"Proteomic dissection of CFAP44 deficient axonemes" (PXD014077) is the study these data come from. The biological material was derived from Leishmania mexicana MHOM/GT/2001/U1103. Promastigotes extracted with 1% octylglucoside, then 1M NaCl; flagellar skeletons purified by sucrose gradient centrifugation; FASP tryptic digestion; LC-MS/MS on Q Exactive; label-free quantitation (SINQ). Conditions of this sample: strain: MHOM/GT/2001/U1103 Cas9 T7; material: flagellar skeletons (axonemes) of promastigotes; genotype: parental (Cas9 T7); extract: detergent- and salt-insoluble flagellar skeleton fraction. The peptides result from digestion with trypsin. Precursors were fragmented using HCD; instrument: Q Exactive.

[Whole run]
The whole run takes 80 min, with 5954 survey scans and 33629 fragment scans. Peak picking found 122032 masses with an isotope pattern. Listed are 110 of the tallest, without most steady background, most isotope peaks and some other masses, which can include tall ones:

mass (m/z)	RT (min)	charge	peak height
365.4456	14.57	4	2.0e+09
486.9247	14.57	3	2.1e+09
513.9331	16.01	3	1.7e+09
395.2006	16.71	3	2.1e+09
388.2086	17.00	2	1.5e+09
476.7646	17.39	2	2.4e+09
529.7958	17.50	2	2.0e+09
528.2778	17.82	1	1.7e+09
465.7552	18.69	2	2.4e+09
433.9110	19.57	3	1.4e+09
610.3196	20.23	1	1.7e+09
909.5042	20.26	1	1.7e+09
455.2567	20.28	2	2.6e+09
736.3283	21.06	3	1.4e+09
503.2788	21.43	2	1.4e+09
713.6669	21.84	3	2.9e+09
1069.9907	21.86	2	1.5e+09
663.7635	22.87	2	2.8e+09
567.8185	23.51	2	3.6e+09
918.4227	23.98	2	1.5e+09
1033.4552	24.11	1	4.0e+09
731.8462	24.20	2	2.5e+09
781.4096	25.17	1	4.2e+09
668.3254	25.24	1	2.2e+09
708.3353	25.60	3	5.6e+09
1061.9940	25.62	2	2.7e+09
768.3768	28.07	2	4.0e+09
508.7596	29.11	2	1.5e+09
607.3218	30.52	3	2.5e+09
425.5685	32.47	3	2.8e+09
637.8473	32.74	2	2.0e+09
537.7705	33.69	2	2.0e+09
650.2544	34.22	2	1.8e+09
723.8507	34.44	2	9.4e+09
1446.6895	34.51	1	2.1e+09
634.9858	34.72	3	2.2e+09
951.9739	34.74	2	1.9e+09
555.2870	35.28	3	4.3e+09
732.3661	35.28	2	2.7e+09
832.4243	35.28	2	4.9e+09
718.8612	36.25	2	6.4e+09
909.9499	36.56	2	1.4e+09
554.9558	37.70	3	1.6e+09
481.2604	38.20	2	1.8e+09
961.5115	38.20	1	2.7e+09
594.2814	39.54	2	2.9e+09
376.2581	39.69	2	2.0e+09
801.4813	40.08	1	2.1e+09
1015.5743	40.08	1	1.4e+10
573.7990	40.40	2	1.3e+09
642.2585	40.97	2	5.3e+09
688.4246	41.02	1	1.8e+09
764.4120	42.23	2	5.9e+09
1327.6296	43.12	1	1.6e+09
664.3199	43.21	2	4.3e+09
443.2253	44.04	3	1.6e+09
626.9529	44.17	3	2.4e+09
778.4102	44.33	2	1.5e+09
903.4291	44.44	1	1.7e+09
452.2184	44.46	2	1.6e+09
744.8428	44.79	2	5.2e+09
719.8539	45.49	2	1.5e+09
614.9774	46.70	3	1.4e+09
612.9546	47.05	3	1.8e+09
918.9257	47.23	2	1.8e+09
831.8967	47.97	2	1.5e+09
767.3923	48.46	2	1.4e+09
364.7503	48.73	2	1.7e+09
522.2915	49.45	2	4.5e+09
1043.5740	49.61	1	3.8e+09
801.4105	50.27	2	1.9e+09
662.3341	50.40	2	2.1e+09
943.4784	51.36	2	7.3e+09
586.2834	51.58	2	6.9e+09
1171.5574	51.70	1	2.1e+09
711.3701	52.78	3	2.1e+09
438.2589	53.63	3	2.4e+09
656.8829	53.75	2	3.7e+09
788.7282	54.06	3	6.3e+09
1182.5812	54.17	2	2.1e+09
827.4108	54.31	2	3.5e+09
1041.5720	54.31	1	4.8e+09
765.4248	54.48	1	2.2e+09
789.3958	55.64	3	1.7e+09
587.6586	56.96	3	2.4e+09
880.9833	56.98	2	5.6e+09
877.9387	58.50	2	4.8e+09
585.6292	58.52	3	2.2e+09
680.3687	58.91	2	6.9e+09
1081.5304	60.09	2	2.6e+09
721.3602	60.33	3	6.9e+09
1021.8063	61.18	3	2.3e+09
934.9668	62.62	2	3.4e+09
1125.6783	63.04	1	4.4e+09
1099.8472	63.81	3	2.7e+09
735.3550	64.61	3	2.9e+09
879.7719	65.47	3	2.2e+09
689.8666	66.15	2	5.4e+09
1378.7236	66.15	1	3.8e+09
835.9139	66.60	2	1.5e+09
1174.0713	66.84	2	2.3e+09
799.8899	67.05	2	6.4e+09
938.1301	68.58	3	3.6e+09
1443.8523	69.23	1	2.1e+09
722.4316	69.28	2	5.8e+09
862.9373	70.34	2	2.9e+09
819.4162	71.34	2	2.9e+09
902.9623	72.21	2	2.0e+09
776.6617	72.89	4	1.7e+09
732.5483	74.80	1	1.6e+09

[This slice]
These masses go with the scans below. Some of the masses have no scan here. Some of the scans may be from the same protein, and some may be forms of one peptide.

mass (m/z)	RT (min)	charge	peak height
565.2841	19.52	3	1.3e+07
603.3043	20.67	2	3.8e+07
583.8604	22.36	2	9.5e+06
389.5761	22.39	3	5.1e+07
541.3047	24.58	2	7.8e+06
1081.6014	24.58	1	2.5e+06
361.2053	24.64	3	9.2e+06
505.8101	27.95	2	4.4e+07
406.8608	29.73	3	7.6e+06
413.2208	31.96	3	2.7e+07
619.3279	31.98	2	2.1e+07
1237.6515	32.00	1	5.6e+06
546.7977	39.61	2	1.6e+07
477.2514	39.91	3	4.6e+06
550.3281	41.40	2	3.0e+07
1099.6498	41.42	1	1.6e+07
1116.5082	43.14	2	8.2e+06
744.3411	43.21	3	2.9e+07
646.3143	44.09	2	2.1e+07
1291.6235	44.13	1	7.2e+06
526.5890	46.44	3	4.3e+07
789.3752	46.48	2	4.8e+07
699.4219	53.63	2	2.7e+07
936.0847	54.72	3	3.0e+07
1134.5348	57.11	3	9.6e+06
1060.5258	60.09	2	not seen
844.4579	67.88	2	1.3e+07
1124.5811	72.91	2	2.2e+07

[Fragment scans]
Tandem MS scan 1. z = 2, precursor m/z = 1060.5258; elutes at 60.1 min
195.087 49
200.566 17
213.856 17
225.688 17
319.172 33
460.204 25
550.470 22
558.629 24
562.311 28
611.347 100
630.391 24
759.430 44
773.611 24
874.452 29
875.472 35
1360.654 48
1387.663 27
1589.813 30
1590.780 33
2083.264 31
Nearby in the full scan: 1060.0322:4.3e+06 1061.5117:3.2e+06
Candidate peptides: not identified

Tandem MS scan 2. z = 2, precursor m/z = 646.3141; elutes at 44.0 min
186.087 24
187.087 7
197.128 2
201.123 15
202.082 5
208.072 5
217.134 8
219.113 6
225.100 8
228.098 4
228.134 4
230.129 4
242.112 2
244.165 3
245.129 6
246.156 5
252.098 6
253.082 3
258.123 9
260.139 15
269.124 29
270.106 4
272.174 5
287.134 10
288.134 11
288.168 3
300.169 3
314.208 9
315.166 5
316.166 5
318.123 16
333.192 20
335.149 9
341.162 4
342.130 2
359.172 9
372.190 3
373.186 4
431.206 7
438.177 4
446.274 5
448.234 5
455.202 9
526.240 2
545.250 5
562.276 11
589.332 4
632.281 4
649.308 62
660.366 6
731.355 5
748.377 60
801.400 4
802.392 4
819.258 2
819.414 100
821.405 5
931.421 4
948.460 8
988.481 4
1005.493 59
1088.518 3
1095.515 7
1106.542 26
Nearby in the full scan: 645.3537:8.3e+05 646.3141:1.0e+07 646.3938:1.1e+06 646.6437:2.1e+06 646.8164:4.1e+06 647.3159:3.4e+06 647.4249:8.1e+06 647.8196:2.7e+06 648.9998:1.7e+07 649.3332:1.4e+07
Candidate peptides:
#1 NATWAVSNLC(cam)R (almost certain)
Source protein: Importin subunit alpha (LMXM_29_1120, E9B0P1)
Fragment matches:
186.087: b2+
202.082: internal-SN
228.134: internal-NL
230.129: internal-WA-CO
258.123: internal-WA
260.139: internal-TW-CO
269.124: b3-H2O+
270.106: b3-NH3+
287.134: b3+
288.134: internal-TW
315.166: internal-SNL
318.123: y2-NH3+
335.149: y2+
341.162: internal-ATW-H2O
359.172: internal-ATW
372.190: internal-AVSN
431.206: y3-NH3+
448.234: y3+
455.202: b4-H2O+
526.240: b5-H2O+
545.250: y4-NH3+
562.276: y4+
632.281: y5-NH3+
649.308: y5+
731.355: y6-NH3+
748.377: y6+
801.400: y7-H2O+
802.392: y7-NH3+
819.414: y7+
1005.493: y8+
1106.542: y9+

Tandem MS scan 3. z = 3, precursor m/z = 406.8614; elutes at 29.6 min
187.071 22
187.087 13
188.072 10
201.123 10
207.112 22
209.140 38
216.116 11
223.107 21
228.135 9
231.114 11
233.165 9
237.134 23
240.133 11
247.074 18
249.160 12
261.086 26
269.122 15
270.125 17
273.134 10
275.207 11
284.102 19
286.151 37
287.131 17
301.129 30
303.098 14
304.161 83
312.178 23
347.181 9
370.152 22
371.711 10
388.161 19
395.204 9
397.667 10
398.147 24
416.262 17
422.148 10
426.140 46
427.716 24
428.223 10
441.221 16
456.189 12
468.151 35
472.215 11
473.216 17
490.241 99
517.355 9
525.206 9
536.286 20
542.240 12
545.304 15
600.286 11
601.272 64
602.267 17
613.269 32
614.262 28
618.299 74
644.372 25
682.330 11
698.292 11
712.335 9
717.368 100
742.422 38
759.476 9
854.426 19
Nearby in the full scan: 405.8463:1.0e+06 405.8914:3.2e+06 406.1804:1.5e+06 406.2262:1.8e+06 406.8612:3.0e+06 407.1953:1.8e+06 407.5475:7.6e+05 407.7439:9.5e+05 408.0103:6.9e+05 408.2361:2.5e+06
Candidate peptides:
#1 NSYHVQWER (almost certain)
Source protein: Ribosomal protein L37 (LMXM_32_1955, E9B433)
Fragment matches:
286.151: y2-H2O+
287.131: y2-NH3+
304.161: y2+
370.152: internal-SYH-H2O
388.161: internal-SYH
427.716: y6++
473.216: y3-NH3+
490.241: y3+
600.286: y4-H2O+
601.272: b5+
618.299: y4+
717.368: y5+
854.426: y6+

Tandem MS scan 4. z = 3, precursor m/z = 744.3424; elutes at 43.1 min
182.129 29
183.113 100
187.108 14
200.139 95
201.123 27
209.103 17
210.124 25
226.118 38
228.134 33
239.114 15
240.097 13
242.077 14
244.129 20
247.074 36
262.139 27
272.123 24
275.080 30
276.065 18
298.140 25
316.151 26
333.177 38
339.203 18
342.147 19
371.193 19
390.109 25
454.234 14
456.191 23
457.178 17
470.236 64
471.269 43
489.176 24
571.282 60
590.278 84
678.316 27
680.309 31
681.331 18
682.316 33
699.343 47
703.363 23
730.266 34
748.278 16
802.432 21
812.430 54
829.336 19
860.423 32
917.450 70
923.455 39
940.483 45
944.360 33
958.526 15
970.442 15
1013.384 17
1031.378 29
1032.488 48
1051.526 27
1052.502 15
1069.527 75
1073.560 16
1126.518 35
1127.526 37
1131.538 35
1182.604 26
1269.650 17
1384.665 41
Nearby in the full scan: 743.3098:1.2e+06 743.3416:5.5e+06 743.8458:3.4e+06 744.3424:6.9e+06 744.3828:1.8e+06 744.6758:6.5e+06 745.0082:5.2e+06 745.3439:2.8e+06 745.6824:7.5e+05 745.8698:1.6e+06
Candidate peptides:
#1 QVMDC(cam)GGVDSIEQLQTHADK (almost certain)
Source protein: Importin subunit alpha (LMXM_29_1120, E9B0P1)
Fragment matches:
183.113: internal-SI-H2O
200.139: a2+
201.123: internal-SI
209.103: internal-HA
210.124: b2-H2O+
228.134: b2+
239.114: internal-TH
244.129: y2-H2O+
247.074: internal-MD
262.139: y2+
272.123: internal-GVD
275.080: internal-C(cam)GG
276.065: internal-DC(cam)
316.151: y3-NH3+
333.177: y3+
342.147: b3-NH3+
371.193: internal-IEQ
390.109: internal-DC(cam)GG
456.191: b4-H2O+
457.178: b4-NH3+
470.236: y4+
571.282: y5+
681.331: y6-H2O+
682.316: y6-NH3+
699.343: y6+
730.266: b7-H2O+
748.278: b7+
812.430: y7+
829.336: b8-H2O+
923.455: y8-NH3+
940.483: y8+
944.360: b9-H2O+
1031.378: b10-H2O+
1051.526: y9-H2O+
1052.502: y9-NH3+
1069.527: y9+
1182.604: y10+
1269.650: y11+
1384.665: y12+
Probable co-eluting peptide: GVSIVDGPYEPQAR, 2+, precursor 744.38. Ions: y4+ 471.269, y7+ 860.423, y8+ 917.450, y10+ 1131.538

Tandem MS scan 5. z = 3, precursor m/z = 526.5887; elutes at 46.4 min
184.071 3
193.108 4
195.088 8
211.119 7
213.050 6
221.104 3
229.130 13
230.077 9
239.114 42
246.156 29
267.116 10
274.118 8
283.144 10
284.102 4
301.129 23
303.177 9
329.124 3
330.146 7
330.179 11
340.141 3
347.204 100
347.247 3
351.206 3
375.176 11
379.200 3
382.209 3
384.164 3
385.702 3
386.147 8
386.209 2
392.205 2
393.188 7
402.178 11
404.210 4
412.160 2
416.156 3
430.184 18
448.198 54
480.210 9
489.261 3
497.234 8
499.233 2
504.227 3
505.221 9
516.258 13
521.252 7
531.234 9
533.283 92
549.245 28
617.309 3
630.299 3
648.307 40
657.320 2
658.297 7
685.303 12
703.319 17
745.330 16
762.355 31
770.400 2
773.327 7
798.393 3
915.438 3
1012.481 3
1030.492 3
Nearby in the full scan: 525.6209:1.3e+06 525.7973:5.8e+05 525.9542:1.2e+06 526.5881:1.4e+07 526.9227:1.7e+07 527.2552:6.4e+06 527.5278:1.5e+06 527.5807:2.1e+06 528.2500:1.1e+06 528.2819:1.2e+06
Candidate peptides:
#1 FYHTPGLNDWTAR (almost certain)
Source protein: Rib72 protein-like protein (LMXM_36_6380, E9AU74)
Fragment matches:
211.119: internal-HT-CO
221.104: internal-HT-H2O
229.130: y2-NH3+
230.077: internal-ND
239.114: internal-HT
246.156: y2+
283.144: a2+
301.129: internal-YH
330.179: y3-NH3+
347.204: y3+
382.209: internal-PGLN
384.164: internal-YHT-H2O
393.188: internal-HTPG
402.178: internal-YHT
416.156: internal-NDW
430.184: b3-H2O+
448.198: b3+
497.234: internal-PGLND
499.233: internal-YHTP
516.258: y4-NH3+
521.252: a4+
531.234: b4-H2O+
533.283: y4+
549.245: b4+
630.299: y5-H2O+
648.307: y5+
685.303: b6-H2O+
703.319: b6+
745.330: y6-NH3+
762.355: y6+
798.393: b7-H2O+
915.438: y8-NH3+
1012.481: y9-NH3+

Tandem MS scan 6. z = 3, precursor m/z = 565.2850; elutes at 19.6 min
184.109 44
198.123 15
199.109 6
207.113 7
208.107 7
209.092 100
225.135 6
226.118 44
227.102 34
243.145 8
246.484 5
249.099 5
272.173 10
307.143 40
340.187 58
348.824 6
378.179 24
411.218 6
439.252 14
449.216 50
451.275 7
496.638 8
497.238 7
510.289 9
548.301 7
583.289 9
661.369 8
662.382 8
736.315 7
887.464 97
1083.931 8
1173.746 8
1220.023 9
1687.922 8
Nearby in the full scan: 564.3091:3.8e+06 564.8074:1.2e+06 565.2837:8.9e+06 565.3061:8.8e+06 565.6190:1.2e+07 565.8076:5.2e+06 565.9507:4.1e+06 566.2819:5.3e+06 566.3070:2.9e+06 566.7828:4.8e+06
Candidate peptides: unknown

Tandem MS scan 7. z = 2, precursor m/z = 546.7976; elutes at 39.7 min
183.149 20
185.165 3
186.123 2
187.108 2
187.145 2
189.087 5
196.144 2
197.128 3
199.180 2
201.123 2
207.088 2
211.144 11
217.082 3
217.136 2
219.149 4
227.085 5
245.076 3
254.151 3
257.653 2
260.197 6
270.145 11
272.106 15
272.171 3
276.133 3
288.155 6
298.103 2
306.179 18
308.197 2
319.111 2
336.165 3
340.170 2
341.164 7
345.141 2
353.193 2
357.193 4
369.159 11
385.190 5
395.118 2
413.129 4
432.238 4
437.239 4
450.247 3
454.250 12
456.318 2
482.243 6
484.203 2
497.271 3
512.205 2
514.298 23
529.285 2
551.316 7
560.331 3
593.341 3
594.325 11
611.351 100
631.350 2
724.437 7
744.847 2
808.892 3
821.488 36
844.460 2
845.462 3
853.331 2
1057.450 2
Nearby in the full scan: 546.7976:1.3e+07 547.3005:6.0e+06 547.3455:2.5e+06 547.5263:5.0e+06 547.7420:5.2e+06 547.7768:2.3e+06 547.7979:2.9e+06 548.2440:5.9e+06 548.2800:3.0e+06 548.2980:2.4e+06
Candidate peptides:
#1 C(pyrocam)KPLPPLER (more likely than not)
Source protein: Importin subunit alpha (LMXM_29_1120, E9B0P1), if the peptide is right
Fragment matches:
183.149: internal-PL-CO
211.144: internal-PL
257.653: y4++
272.106: b2+
306.179: y5++
308.197: internal-PLP
341.164: a3+
369.159: b3+
437.239: internal-PPLE
454.250: a4+
482.243: b4+
497.271: y4-NH3+
514.298: y4+
593.341: y5-H2O+
594.325: y5-NH3+
611.351: y5+
724.437: y6+
821.488: y7+

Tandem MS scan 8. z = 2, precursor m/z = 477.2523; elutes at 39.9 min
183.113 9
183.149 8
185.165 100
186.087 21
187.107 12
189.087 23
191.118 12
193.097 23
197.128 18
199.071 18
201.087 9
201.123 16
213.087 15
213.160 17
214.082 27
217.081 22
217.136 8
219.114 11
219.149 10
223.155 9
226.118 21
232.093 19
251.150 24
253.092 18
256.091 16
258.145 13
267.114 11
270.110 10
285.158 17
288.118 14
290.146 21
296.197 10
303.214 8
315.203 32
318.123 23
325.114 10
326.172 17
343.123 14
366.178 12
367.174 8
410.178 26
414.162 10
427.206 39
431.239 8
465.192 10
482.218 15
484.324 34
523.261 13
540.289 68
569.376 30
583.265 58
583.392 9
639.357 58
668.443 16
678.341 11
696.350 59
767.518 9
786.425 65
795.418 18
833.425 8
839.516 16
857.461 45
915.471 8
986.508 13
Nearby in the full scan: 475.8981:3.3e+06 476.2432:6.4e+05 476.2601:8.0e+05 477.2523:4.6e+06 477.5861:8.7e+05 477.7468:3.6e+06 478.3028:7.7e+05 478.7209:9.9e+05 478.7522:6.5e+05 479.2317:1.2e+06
Candidate peptides:
#1 SAVLTFC(cam)R (more likely than not)
Source protein: G5-interacting protein (LMXM_31_1370, E9B2R2), if the peptide is right
Fragment matches:
258.145: b3+
318.123: y2-NH3+
465.192: y3-NH3+
482.218: y3+
583.265: y4+
678.341: y5-H2O+
696.350: y5+
795.418: y6+

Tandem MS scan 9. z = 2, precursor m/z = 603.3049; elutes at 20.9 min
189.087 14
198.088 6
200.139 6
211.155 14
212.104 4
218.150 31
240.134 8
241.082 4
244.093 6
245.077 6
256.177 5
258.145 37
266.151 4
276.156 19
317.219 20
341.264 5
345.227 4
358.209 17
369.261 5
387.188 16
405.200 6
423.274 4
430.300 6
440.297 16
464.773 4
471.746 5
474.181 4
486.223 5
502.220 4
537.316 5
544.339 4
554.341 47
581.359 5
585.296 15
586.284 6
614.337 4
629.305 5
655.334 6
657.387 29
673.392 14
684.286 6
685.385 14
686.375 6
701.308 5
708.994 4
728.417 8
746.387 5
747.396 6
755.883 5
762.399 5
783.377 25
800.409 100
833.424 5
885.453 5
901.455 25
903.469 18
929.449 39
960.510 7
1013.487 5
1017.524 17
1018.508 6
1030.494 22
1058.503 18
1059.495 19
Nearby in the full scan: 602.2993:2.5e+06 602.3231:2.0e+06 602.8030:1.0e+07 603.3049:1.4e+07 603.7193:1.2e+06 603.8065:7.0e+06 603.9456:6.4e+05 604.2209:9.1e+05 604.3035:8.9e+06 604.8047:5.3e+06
Candidate peptides:
#1 TSGGTEENIVAK (almost certain)
Source protein: Importin subunit alpha (LMXM_29_1120, E9B0P1)
Fragment matches:
189.087: b2+
200.139: y2-H2O+
218.150: y2+
317.219: y3+
430.300: y4+
471.746: y9-H2O++
544.339: y5+
673.392: y6+
885.453: y8-H2O+
903.469: y8+
960.510: y9+
1017.524: y10+
1059.495: b11+
Probable co-eluting peptide: RVLANMDEEK, 2+, precursor 602.80. Ions: b2+ 256.177, y2+ 276.156, b3+ 369.261, y3+ 405.200, b4+ 440.297, b5+ 554.341, b6+ 685.385, b7+ 800.409, b8+ 929.449

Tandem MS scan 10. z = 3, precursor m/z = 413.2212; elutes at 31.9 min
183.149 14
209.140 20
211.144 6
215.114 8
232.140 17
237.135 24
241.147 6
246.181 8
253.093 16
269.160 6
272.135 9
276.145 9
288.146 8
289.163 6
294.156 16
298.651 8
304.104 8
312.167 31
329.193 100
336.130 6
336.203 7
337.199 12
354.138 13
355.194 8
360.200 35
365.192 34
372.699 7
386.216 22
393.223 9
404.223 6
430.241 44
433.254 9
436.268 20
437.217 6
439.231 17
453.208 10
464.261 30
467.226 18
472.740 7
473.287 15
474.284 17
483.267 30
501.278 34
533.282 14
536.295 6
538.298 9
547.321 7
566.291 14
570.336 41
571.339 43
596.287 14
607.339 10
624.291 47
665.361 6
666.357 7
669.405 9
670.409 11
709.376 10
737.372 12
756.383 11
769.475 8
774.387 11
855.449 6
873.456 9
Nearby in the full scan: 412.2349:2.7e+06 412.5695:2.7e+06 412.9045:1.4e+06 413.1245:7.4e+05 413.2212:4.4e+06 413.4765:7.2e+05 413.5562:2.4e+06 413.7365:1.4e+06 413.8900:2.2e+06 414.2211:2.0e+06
Candidate peptides:
#1 AGVHVC(cam)IATPGR (almost certain)
Source protein: RNA helicase (LMXM_07_0340, E9AL45)
Fragment matches:
209.140: internal-VH-CO
215.114: y2-NH3+
232.140: y2+
237.135: internal-VH
294.156: internal-GVH
312.167: y3-NH3+
329.193: y3+
336.203: internal-VHV
337.199: a4+
365.192: b4+
393.223: internal-GVHV
430.241: y4+
436.268: a5+
464.261: b5+
483.267: y5-H2O+
501.278: y5+
624.291: b6+
709.376: a7+
737.372: b7+
756.383: y7-H2O+
774.387: y7+
855.449: y8-H2O+
873.456: y8+

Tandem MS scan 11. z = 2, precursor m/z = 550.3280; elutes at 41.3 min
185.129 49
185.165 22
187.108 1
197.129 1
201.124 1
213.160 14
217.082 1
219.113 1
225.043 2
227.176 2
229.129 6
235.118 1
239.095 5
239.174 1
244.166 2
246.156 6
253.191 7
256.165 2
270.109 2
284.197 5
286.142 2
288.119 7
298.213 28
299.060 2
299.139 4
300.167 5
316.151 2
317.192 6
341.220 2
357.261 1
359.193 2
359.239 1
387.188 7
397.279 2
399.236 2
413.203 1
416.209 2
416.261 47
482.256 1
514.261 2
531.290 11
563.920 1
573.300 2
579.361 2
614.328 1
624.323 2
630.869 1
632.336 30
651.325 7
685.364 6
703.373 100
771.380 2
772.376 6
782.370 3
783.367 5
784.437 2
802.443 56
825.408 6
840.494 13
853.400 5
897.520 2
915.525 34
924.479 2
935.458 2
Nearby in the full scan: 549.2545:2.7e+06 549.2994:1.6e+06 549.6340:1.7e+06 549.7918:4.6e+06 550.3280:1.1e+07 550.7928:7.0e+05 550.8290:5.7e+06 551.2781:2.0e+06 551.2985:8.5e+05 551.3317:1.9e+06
Candidate peptides:
#1 AILVATDVAAR (almost certain)
Source protein: RNA helicase (LMXM_07_0340, E9AL45)
Fragment matches:
185.129: b2+
185.165: internal-LV-CO
213.160: internal-LV
217.082: internal-TD
227.176: internal-IL
229.129: y2-NH3+
246.156: y2+
270.109: internal-ATD-H2O
284.197: internal-LVA
286.142: internal-DVA
288.119: internal-ATD
298.213: b3+
300.167: y3-NH3+
316.151: internal-TDV
317.192: y3+
387.188: internal-VATD
397.279: b4+
399.236: y4-NH3+
416.261: y4+
514.261: y5-NH3+
531.290: y5+
614.328: y6-H2O+
632.336: y6+
685.364: y7-H2O+
703.373: y7+
784.437: y8-H2O+
802.443: y8+
897.520: y9-H2O+
915.525: y9+

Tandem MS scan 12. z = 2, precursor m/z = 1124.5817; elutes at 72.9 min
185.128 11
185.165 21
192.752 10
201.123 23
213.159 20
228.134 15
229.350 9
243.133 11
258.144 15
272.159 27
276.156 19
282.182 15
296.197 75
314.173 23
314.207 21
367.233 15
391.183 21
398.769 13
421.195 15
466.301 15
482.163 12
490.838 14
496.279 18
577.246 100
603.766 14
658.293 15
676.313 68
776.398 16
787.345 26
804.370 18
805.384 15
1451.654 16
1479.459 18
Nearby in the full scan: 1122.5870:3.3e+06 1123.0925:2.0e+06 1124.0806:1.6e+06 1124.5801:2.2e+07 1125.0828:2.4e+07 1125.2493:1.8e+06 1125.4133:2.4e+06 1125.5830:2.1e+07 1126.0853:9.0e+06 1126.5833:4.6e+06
Candidate peptides:
#1 IVTVALEAVQC(cam)FLQVGEDEK (highly likely)
Source protein: Importin subunit alpha (LMXM_29_1120, E9B0P1)
Fragment matches:
185.128: internal-AL
185.165: a2+
201.123: internal-VT
213.159: b2+
228.134: internal-VQ
243.133: internal-LE
258.144: y2-H2O+
272.159: internal-TVA
276.156: y2+
296.197: b3-H2O+
314.173: internal-ALE
314.207: b3+
391.183: y3+
466.301: b5-H2O+
577.246: y5+
603.766: y10-H2O++
658.293: y6-H2O+
676.313: y6+
787.345: y7-NH3+
804.370: y7+

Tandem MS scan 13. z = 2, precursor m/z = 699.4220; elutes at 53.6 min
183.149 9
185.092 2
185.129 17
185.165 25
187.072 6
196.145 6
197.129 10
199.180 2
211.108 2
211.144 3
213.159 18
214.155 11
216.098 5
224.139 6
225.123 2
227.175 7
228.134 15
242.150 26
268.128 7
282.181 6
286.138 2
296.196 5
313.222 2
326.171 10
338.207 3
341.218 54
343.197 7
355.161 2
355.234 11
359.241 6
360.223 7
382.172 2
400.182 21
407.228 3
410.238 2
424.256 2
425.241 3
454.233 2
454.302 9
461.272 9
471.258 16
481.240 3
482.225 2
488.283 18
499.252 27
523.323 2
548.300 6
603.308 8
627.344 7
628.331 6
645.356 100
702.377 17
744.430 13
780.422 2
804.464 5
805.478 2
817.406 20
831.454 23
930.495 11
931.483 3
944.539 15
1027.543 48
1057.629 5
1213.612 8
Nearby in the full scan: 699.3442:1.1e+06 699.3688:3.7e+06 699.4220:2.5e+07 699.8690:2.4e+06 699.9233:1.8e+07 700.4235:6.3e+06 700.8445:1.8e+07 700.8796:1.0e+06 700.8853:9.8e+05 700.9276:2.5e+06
Candidate peptides:
#1 IVQLLSVPSTNVK (almost certain)
Source protein: Importin subunit alpha (LMXM_29_1120, E9B0P1)
Fragment matches:
185.092: internal-PS
185.165: a2+
197.129: internal-VP
199.180: internal-LL-CO
213.159: b2+
216.098: internal-TN
227.175: internal-LL
228.134: internal-VQ
268.128: internal-PST-H2O
286.138: internal-PST
313.222: a3+
341.218: b3+
343.197: y3-NH3+
355.234: internal-QLL
360.223: y3+
400.182: internal-PSTN
407.228: y8-H2O++
454.302: b4+
461.272: y4+
499.252: internal-PSTNV
548.300: y5+
627.344: y6-H2O+
628.331: y6-NH3+
645.356: y6+
744.430: y7+
831.454: y8+
944.539: y9+
1057.629: y10+
Probable co-eluting peptide: ALGEPLDVDEALR, 2+, precursor 699.37. Ions: b2+ 185.129, b3+ 242.150, y3+ 359.241, y4+ 488.283, y5+ 603.308, y6+ 702.377, y7+ 817.406, y8+ 930.495, y9+ 1027.543, y11+ 1213.612

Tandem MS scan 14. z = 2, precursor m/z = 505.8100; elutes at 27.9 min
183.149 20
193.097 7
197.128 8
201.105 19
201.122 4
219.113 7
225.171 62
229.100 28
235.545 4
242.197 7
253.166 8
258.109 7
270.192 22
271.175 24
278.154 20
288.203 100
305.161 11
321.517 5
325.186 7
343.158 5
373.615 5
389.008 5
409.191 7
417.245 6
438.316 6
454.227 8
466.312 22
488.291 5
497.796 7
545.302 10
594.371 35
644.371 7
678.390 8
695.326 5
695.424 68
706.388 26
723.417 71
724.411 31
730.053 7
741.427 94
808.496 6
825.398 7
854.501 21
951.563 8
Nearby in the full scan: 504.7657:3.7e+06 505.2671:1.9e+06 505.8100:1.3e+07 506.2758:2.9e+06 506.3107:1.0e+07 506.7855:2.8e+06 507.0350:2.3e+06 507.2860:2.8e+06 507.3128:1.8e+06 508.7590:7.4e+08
Candidate peptides:
#1 RLPVQEIR (almost certain)
Source protein: Rib72 protein-like protein (LMXM_36_6380, E9AU74)
Fragment matches:
197.128: internal-PV
242.197: a2+
253.166: b2-NH3+
258.109: internal-QE
270.192: b2+
271.175: y2-NH3+
288.203: y2+
325.186: internal-PVQ
417.245: y3+
438.316: a4+
454.227: internal-PVQE
466.312: b4+
545.302: y4+
594.371: b5+
644.371: y5+
706.388: b6-NH3+
723.417: b6+
741.427: y6+
854.501: y7+

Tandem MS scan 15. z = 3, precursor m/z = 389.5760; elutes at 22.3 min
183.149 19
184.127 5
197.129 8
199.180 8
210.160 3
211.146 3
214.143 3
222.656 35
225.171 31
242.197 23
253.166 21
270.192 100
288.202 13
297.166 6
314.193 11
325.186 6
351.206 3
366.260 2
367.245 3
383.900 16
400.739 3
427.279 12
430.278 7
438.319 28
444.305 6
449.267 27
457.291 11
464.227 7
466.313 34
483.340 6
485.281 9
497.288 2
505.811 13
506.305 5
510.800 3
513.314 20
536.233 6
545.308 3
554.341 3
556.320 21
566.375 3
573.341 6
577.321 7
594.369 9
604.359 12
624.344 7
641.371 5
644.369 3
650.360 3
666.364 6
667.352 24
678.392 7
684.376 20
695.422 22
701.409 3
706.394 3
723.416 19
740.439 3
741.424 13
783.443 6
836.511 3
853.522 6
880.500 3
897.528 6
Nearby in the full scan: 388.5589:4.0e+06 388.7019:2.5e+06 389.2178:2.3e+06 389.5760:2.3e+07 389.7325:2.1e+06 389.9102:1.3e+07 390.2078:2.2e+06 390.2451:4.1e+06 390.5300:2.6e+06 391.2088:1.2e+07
Against scan 14, this peptide measures about 156.10 Da heavier. Shared peaks include that scan's b2+, b4+, b5+ and b6+. Shifted by that mass: that scan's y2+ to 444.305 (y3+ here), y3+ to 573.341 (y4+ here), y4+ to 701.409 (y5+ here), y6+ to 897.528 (y7+ here).
Candidate peptides:
#1 RLPVQEIRR (almost certain)
Source protein: Rib72 protein-like protein (LMXM_36_6380, E9AU74)
Fragment matches:
183.149: internal-LP-CO
184.127: b3++
197.129: internal-PV
211.146: internal-LP
214.143: y3-NH3++
222.656: y3++
242.197: a2+
253.166: b2-NH3+
270.192: b2+
314.193: y2-NH3+
325.186: internal-PVQ
351.206: y5++
367.245: b3+
383.900: p-NH3+++
400.739: y6++
427.279: y3-NH3+
438.319: a4+
444.305: y3+
449.267: y7++
466.313: b4+
505.811: y8++
556.320: y4-NH3+
566.375: a5+
573.341: y4+
594.369: b5+
684.376: y5-NH3+
695.422: a6+
701.409: y5+
706.394: b6-NH3+
723.416: b6+
783.443: y6-NH3+
880.500: y7-NH3+
897.528: y7+

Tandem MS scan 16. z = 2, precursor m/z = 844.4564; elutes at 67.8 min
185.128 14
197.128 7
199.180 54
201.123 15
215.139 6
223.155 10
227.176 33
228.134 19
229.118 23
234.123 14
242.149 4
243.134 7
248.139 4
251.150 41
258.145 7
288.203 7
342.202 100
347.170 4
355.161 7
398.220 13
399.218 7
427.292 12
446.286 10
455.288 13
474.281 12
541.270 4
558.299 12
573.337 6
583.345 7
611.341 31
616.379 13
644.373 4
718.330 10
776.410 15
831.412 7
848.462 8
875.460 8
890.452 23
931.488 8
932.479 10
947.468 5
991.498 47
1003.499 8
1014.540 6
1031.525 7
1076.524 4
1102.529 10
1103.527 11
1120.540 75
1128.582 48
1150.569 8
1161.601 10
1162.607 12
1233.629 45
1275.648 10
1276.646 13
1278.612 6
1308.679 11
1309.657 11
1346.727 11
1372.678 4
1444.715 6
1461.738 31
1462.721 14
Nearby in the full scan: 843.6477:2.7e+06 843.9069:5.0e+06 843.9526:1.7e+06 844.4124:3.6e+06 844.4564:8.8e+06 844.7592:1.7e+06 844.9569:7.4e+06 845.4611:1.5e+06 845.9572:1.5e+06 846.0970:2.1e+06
Candidate peptides:
#1 LIDLLETNC(cam)TNLLR (almost certain)
Source protein: RNA helicase (LMXM_07_0340, E9AL45)
Fragment matches:
199.180: a2+
201.123: internal-ID-CO
215.139: internal-LE-CO
227.176: b2+
228.134: internal-NL
229.118: internal-ID
243.134: internal-LE
288.203: y2+
342.202: b3+
427.292: a4+
455.288: b4+
616.379: y5+
776.410: y6+
890.452: y7+
991.498: y8+
1102.529: y9-H2O+
1103.527: y9-NH3+
1120.540: y9+
1233.629: y10+
1444.715: y12-NH3+
1461.738: y12+

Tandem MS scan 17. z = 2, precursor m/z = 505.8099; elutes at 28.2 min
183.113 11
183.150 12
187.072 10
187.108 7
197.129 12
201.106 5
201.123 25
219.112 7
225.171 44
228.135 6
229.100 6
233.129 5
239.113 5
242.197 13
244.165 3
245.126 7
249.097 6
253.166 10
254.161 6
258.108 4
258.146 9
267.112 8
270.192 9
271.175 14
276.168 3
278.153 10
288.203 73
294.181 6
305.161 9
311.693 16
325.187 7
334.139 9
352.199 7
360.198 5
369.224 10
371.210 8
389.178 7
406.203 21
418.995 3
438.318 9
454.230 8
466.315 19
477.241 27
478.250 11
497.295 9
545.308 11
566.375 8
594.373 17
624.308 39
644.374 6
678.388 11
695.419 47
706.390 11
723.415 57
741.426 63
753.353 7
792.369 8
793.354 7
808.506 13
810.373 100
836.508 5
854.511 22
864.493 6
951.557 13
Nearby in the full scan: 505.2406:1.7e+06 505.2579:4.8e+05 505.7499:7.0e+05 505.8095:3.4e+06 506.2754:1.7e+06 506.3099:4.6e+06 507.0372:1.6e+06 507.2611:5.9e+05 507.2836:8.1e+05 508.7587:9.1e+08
The same precursor as scan 14 and at about the same time. Shared peaks include scan 14's b4+, b5+, b6+, y2+, y4+, y5+, y6+ and y7+.
Candidate peptides:
#1 RLPVQEIR (almost certain)
Source protein: Rib72 protein-like protein (LMXM_36_6380, E9AU74)
Fragment matches:
242.197: a2+
253.166: b2-NH3+
270.192: b2+
271.175: y2-NH3+
288.203: y2+
325.187: internal-PVQ
438.318: a4+
454.230: internal-PVQE
466.315: b4+
497.295: p-NH3++
545.308: y4+
566.375: a5+
594.373: b5+
644.374: y5+
695.419: a6+
706.390: b6-NH3+
723.415: b6+
741.426: y6+
808.506: a7+
836.508: b7+
854.511: y7+

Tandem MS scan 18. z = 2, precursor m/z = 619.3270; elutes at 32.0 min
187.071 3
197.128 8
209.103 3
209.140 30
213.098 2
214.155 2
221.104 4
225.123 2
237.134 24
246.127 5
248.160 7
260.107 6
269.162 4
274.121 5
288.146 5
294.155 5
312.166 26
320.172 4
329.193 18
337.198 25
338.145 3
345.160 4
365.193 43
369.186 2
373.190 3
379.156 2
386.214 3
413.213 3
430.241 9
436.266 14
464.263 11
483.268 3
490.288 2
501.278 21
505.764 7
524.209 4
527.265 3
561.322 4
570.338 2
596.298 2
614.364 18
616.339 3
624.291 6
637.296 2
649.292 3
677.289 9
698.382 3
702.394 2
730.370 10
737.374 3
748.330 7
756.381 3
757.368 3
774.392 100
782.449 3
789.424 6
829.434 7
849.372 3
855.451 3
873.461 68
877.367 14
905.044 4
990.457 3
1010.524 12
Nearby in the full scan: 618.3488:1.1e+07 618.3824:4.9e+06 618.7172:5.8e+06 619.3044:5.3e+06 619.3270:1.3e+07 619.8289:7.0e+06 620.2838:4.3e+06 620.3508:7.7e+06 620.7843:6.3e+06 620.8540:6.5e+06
Same neutral mass as scan 10, at another charge and at about the same time. Shared peaks include scan 10's b5+, b6+, b7+, y3+, y4+, y5+, y7+ and y8+.
Candidate peptides:
#1 AGVHVC(cam)IATPGR (almost certain)
Source protein: RNA helicase (LMXM_07_0340, E9AL45)
Fragment matches:
209.140: internal-VH-CO
237.134: internal-VH
246.127: internal-C(cam)I-CO
260.107: internal-VC(cam)
274.121: internal-C(cam)I
294.155: internal-GVH
312.166: y3-NH3+
329.193: y3+
337.198: a4+
345.160: internal-C(cam)IA
365.193: b4+
373.190: internal-VC(cam)I
413.213: y4-NH3+
430.241: y4+
436.266: a5+
464.263: b5+
483.268: y5-H2O+
501.278: y5+
505.764: y9++
596.298: a6+
614.364: y6+
624.291: b6+
737.374: b7+
756.381: y7-H2O+
757.368: y7-NH3+
774.392: y7+
855.451: y8-H2O+
873.461: y8+
1010.524: y9+

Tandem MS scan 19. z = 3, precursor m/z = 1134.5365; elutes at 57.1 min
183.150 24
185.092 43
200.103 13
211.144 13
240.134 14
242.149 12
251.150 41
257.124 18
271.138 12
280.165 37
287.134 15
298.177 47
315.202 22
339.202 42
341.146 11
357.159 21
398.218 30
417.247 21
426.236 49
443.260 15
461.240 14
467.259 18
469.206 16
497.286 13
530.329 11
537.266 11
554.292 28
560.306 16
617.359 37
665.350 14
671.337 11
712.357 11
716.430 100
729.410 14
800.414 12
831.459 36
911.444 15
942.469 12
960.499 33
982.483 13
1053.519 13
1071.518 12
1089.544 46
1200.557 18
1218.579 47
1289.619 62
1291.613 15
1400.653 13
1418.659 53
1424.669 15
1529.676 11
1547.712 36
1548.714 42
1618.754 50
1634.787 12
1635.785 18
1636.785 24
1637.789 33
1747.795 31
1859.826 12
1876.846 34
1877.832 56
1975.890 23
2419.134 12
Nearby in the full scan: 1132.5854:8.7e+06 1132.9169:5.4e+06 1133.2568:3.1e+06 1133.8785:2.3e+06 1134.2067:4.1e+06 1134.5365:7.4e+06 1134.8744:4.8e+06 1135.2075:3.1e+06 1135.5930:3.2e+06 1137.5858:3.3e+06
Candidate peptides:
#1 SPLQQSAAQAAGGEKVEEAEEAEEEDVSLLER isolated at M+2 (highly likely)
Source protein: G5-interacting protein (LMXM_31_1370, E9B2R2)
Fragment matches:
183.150: internal-PL-CO
185.092: b2+
200.103: internal-AQ
211.144: internal-PL
242.149: internal-LQ
257.124: internal-QQ
271.138: internal-AAQ
280.165: b3-H2O+
287.134: y2-NH3+
298.177: b3+
339.202: internal-PLQ
417.247: y3+
426.236: b4+
467.259: internal-PLQQ
530.329: y4+
537.266: b5-NH3+
554.292: b5+
617.359: y5+
712.357: b7+
716.430: y6+
831.459: y7+
911.444: b9+
960.499: y8+
982.483: b10+
1053.519: b11+
1071.518: y9-H2O+
1089.544: y9+
1200.557: y10-H2O+
1218.579: y10+
1289.619: y11+
1400.653: y12-H2O+
1418.659: y12+
1529.676: y13-H2O+
1547.712: y13+
1548.714: b30++
1618.754: y14+
1634.787: b17-H2O+
1635.785: b17-NH3+
1636.785: b17-NH3+ M+1
1637.789: b17-NH3+ M+2
1747.795: y15+
1859.826: y16-NH3+
1876.846: y16+
1975.890: y17+

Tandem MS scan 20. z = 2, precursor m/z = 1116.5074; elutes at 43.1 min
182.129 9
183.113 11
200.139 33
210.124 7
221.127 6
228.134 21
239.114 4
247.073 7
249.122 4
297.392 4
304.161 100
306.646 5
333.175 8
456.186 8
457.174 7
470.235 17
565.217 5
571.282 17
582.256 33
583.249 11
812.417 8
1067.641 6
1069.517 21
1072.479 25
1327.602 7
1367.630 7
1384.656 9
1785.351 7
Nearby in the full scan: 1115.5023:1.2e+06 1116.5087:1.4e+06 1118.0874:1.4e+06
Candidate peptides:
#1 QVMDC(cam)GGVDSIEQLQTHADK isolated at M+1 (highly likely)
Source protein: Importin subunit alpha (LMXM_29_1120, E9B0P1)
Fragment matches:
200.139: a2+
210.124: b2-H2O+
228.134: b2+
333.175: y3+
456.186: b4-H2O+
457.174: b4-NH3+
470.235: y4+
571.282: y5+
812.417: y7+
1069.517: y9+
1367.630: y12-NH3+
1384.656: y12+

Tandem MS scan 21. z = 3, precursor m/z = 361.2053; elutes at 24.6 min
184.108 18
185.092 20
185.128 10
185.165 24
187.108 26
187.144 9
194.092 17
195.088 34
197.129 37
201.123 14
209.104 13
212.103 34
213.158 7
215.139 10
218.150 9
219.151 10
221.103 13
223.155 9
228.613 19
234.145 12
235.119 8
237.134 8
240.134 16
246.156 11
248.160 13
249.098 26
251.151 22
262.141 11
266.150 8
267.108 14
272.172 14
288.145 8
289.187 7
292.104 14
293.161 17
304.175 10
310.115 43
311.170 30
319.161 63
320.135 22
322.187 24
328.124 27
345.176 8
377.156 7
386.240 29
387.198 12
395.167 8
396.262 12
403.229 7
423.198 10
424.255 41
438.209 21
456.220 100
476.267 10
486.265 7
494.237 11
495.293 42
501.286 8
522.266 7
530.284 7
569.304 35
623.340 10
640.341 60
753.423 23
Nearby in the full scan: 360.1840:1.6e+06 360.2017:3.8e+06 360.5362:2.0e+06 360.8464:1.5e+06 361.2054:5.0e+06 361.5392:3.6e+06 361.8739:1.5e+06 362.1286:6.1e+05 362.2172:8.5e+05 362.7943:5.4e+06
Candidate peptides:
#1 QTVLAIHGDK (almost certain)
Source protein: RNA helicase (LMXM_07_0340, E9AL45)
Fragment matches:
212.103: b2-H2O+
228.613: y4++
262.141: y2+
310.115: internal-HGD
311.170: b3-H2O+
319.161: y3+
322.187: internal-AIH
423.198: internal-IHGD
424.255: b4-H2O+
438.209: y4-H2O+
456.220: y4+
495.293: b5-H2O+
569.304: y5+
640.341: y6+
753.423: y7+

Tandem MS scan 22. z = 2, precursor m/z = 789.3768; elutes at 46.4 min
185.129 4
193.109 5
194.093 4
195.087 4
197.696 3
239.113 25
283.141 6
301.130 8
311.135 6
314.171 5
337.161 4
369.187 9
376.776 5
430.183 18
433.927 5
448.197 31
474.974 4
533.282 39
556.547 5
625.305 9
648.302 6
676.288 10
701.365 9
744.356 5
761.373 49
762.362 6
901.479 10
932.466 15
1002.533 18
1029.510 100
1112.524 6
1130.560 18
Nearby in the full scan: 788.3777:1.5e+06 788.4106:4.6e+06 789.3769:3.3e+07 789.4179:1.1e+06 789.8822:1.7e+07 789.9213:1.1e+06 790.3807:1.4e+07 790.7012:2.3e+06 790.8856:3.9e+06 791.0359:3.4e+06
Same neutral mass as scan 5, in a different charge state and at about the same time. Shared peaks include scan 5's b3+, y4+, y5+ and y6+.
Candidate peptides:
#1 FYHTPGLNDWTAR (almost certain)
Source protein: Rib72 protein-like protein (LMXM_36_6380, E9AU74)
Fragment matches:
239.113: internal-HT
283.141: a2+
301.130: internal-YH
311.135: b2+
430.183: b3-H2O+
448.197: b3+
533.282: y4+
625.305: y11-H2O++
648.302: y5+
744.356: y6-H2O+
762.362: y6+
932.466: y8+
1029.510: y9+
1130.560: y10+

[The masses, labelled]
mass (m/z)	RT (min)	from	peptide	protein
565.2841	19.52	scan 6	unknown	-
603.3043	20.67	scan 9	TSGGTEENIVAK	Importin subunit alpha (E9B0P1)
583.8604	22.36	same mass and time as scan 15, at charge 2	RLPVQEIRR	Rib72 protein-like protein (E9AU74)
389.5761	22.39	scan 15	RLPVQEIRR	Rib72 protein-like protein (E9AU74)
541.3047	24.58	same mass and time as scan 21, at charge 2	QTVLAIHGDK	RNA helicase (E9AL45)
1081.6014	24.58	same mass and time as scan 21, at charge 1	QTVLAIHGDK	RNA helicase (E9AL45)
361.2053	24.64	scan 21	QTVLAIHGDK	RNA helicase (E9AL45)
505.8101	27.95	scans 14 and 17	RLPVQEIR	Rib72 protein-like protein (E9AU74)
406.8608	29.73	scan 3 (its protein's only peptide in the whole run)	NSYHVQWER	Ribosomal protein L37 (E9B433) (rests on one peptide)
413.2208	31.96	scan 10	AGVHVC(cam)IATPGR	RNA helicase (E9AL45)
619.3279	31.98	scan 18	AGVHVC(cam)IATPGR	RNA helicase (E9AL45)
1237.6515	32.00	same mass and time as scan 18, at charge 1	AGVHVC(cam)IATPGR	RNA helicase (E9AL45)
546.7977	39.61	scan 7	C(pyrocam)KPLPPLER (uncertain)	Importin subunit alpha (E9B0P1), if the peptide is right
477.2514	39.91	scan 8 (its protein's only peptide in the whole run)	SAVLTFC(cam)R (uncertain)	G5-interacting protein (E9B2R2), if the peptide is right (rests on one peptide)
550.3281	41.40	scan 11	AILVATDVAAR	RNA helicase (E9AL45)
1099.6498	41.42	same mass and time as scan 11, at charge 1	AILVATDVAAR	RNA helicase (E9AL45)
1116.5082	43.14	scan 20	QVMDC(cam)GGVDSIEQLQTHADK isolated at M+1	Importin subunit alpha (E9B0P1)
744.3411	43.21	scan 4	QVMDC(cam)GGVDSIEQLQTHADK	Importin subunit alpha (E9B0P1)
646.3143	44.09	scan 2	NATWAVSNLC(cam)R	Importin subunit alpha (E9B0P1)
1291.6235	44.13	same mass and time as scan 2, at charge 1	NATWAVSNLC(cam)R	Importin subunit alpha (E9B0P1)
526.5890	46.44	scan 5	FYHTPGLNDWTAR	Rib72 protein-like protein (E9AU74)
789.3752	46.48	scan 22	FYHTPGLNDWTAR	Rib72 protein-like protein (E9AU74)
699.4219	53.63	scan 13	IVQLLSVPSTNVK	Importin subunit alpha (E9B0P1)
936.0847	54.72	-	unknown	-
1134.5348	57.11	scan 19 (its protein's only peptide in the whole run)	SPLQQSAAQAAGGEKVEEAEEAEEEDVSLLER isolated at M+2	G5-interacting protein (E9B2R2) (rests on one peptide)
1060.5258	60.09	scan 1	unknown	-
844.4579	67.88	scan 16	LIDLLETNC(cam)TNLLR	RNA helicase (E9AL45)
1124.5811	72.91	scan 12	IVTVALEAVQC(cam)FLQVGEDEK	Importin subunit alpha (E9B0P1)

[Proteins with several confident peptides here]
- Scans 2, 4, 9, 12, 13 and 20: 5 peptides of Importin subunit alpha (LMXM_29_1120, E9B0P1). These scans cover residues 233-243, 302-314 and 440-491 of its 539 residues. Scan 7 may belong here too.
- Scans 5, 14, 15, 17 and 22: 3 peptides of Rib72 protein-like protein (LMXM_36_6380, E9AU74). These scans cover residues 716-737 of its 741 residues.
- Scans 10, 11, 16, 18 and 21: 4 peptides of RNA helicase (LMXM_07_0340, E9AL45). These scans cover residues 125-150, 273-282 and 300-310 of its 415 residues.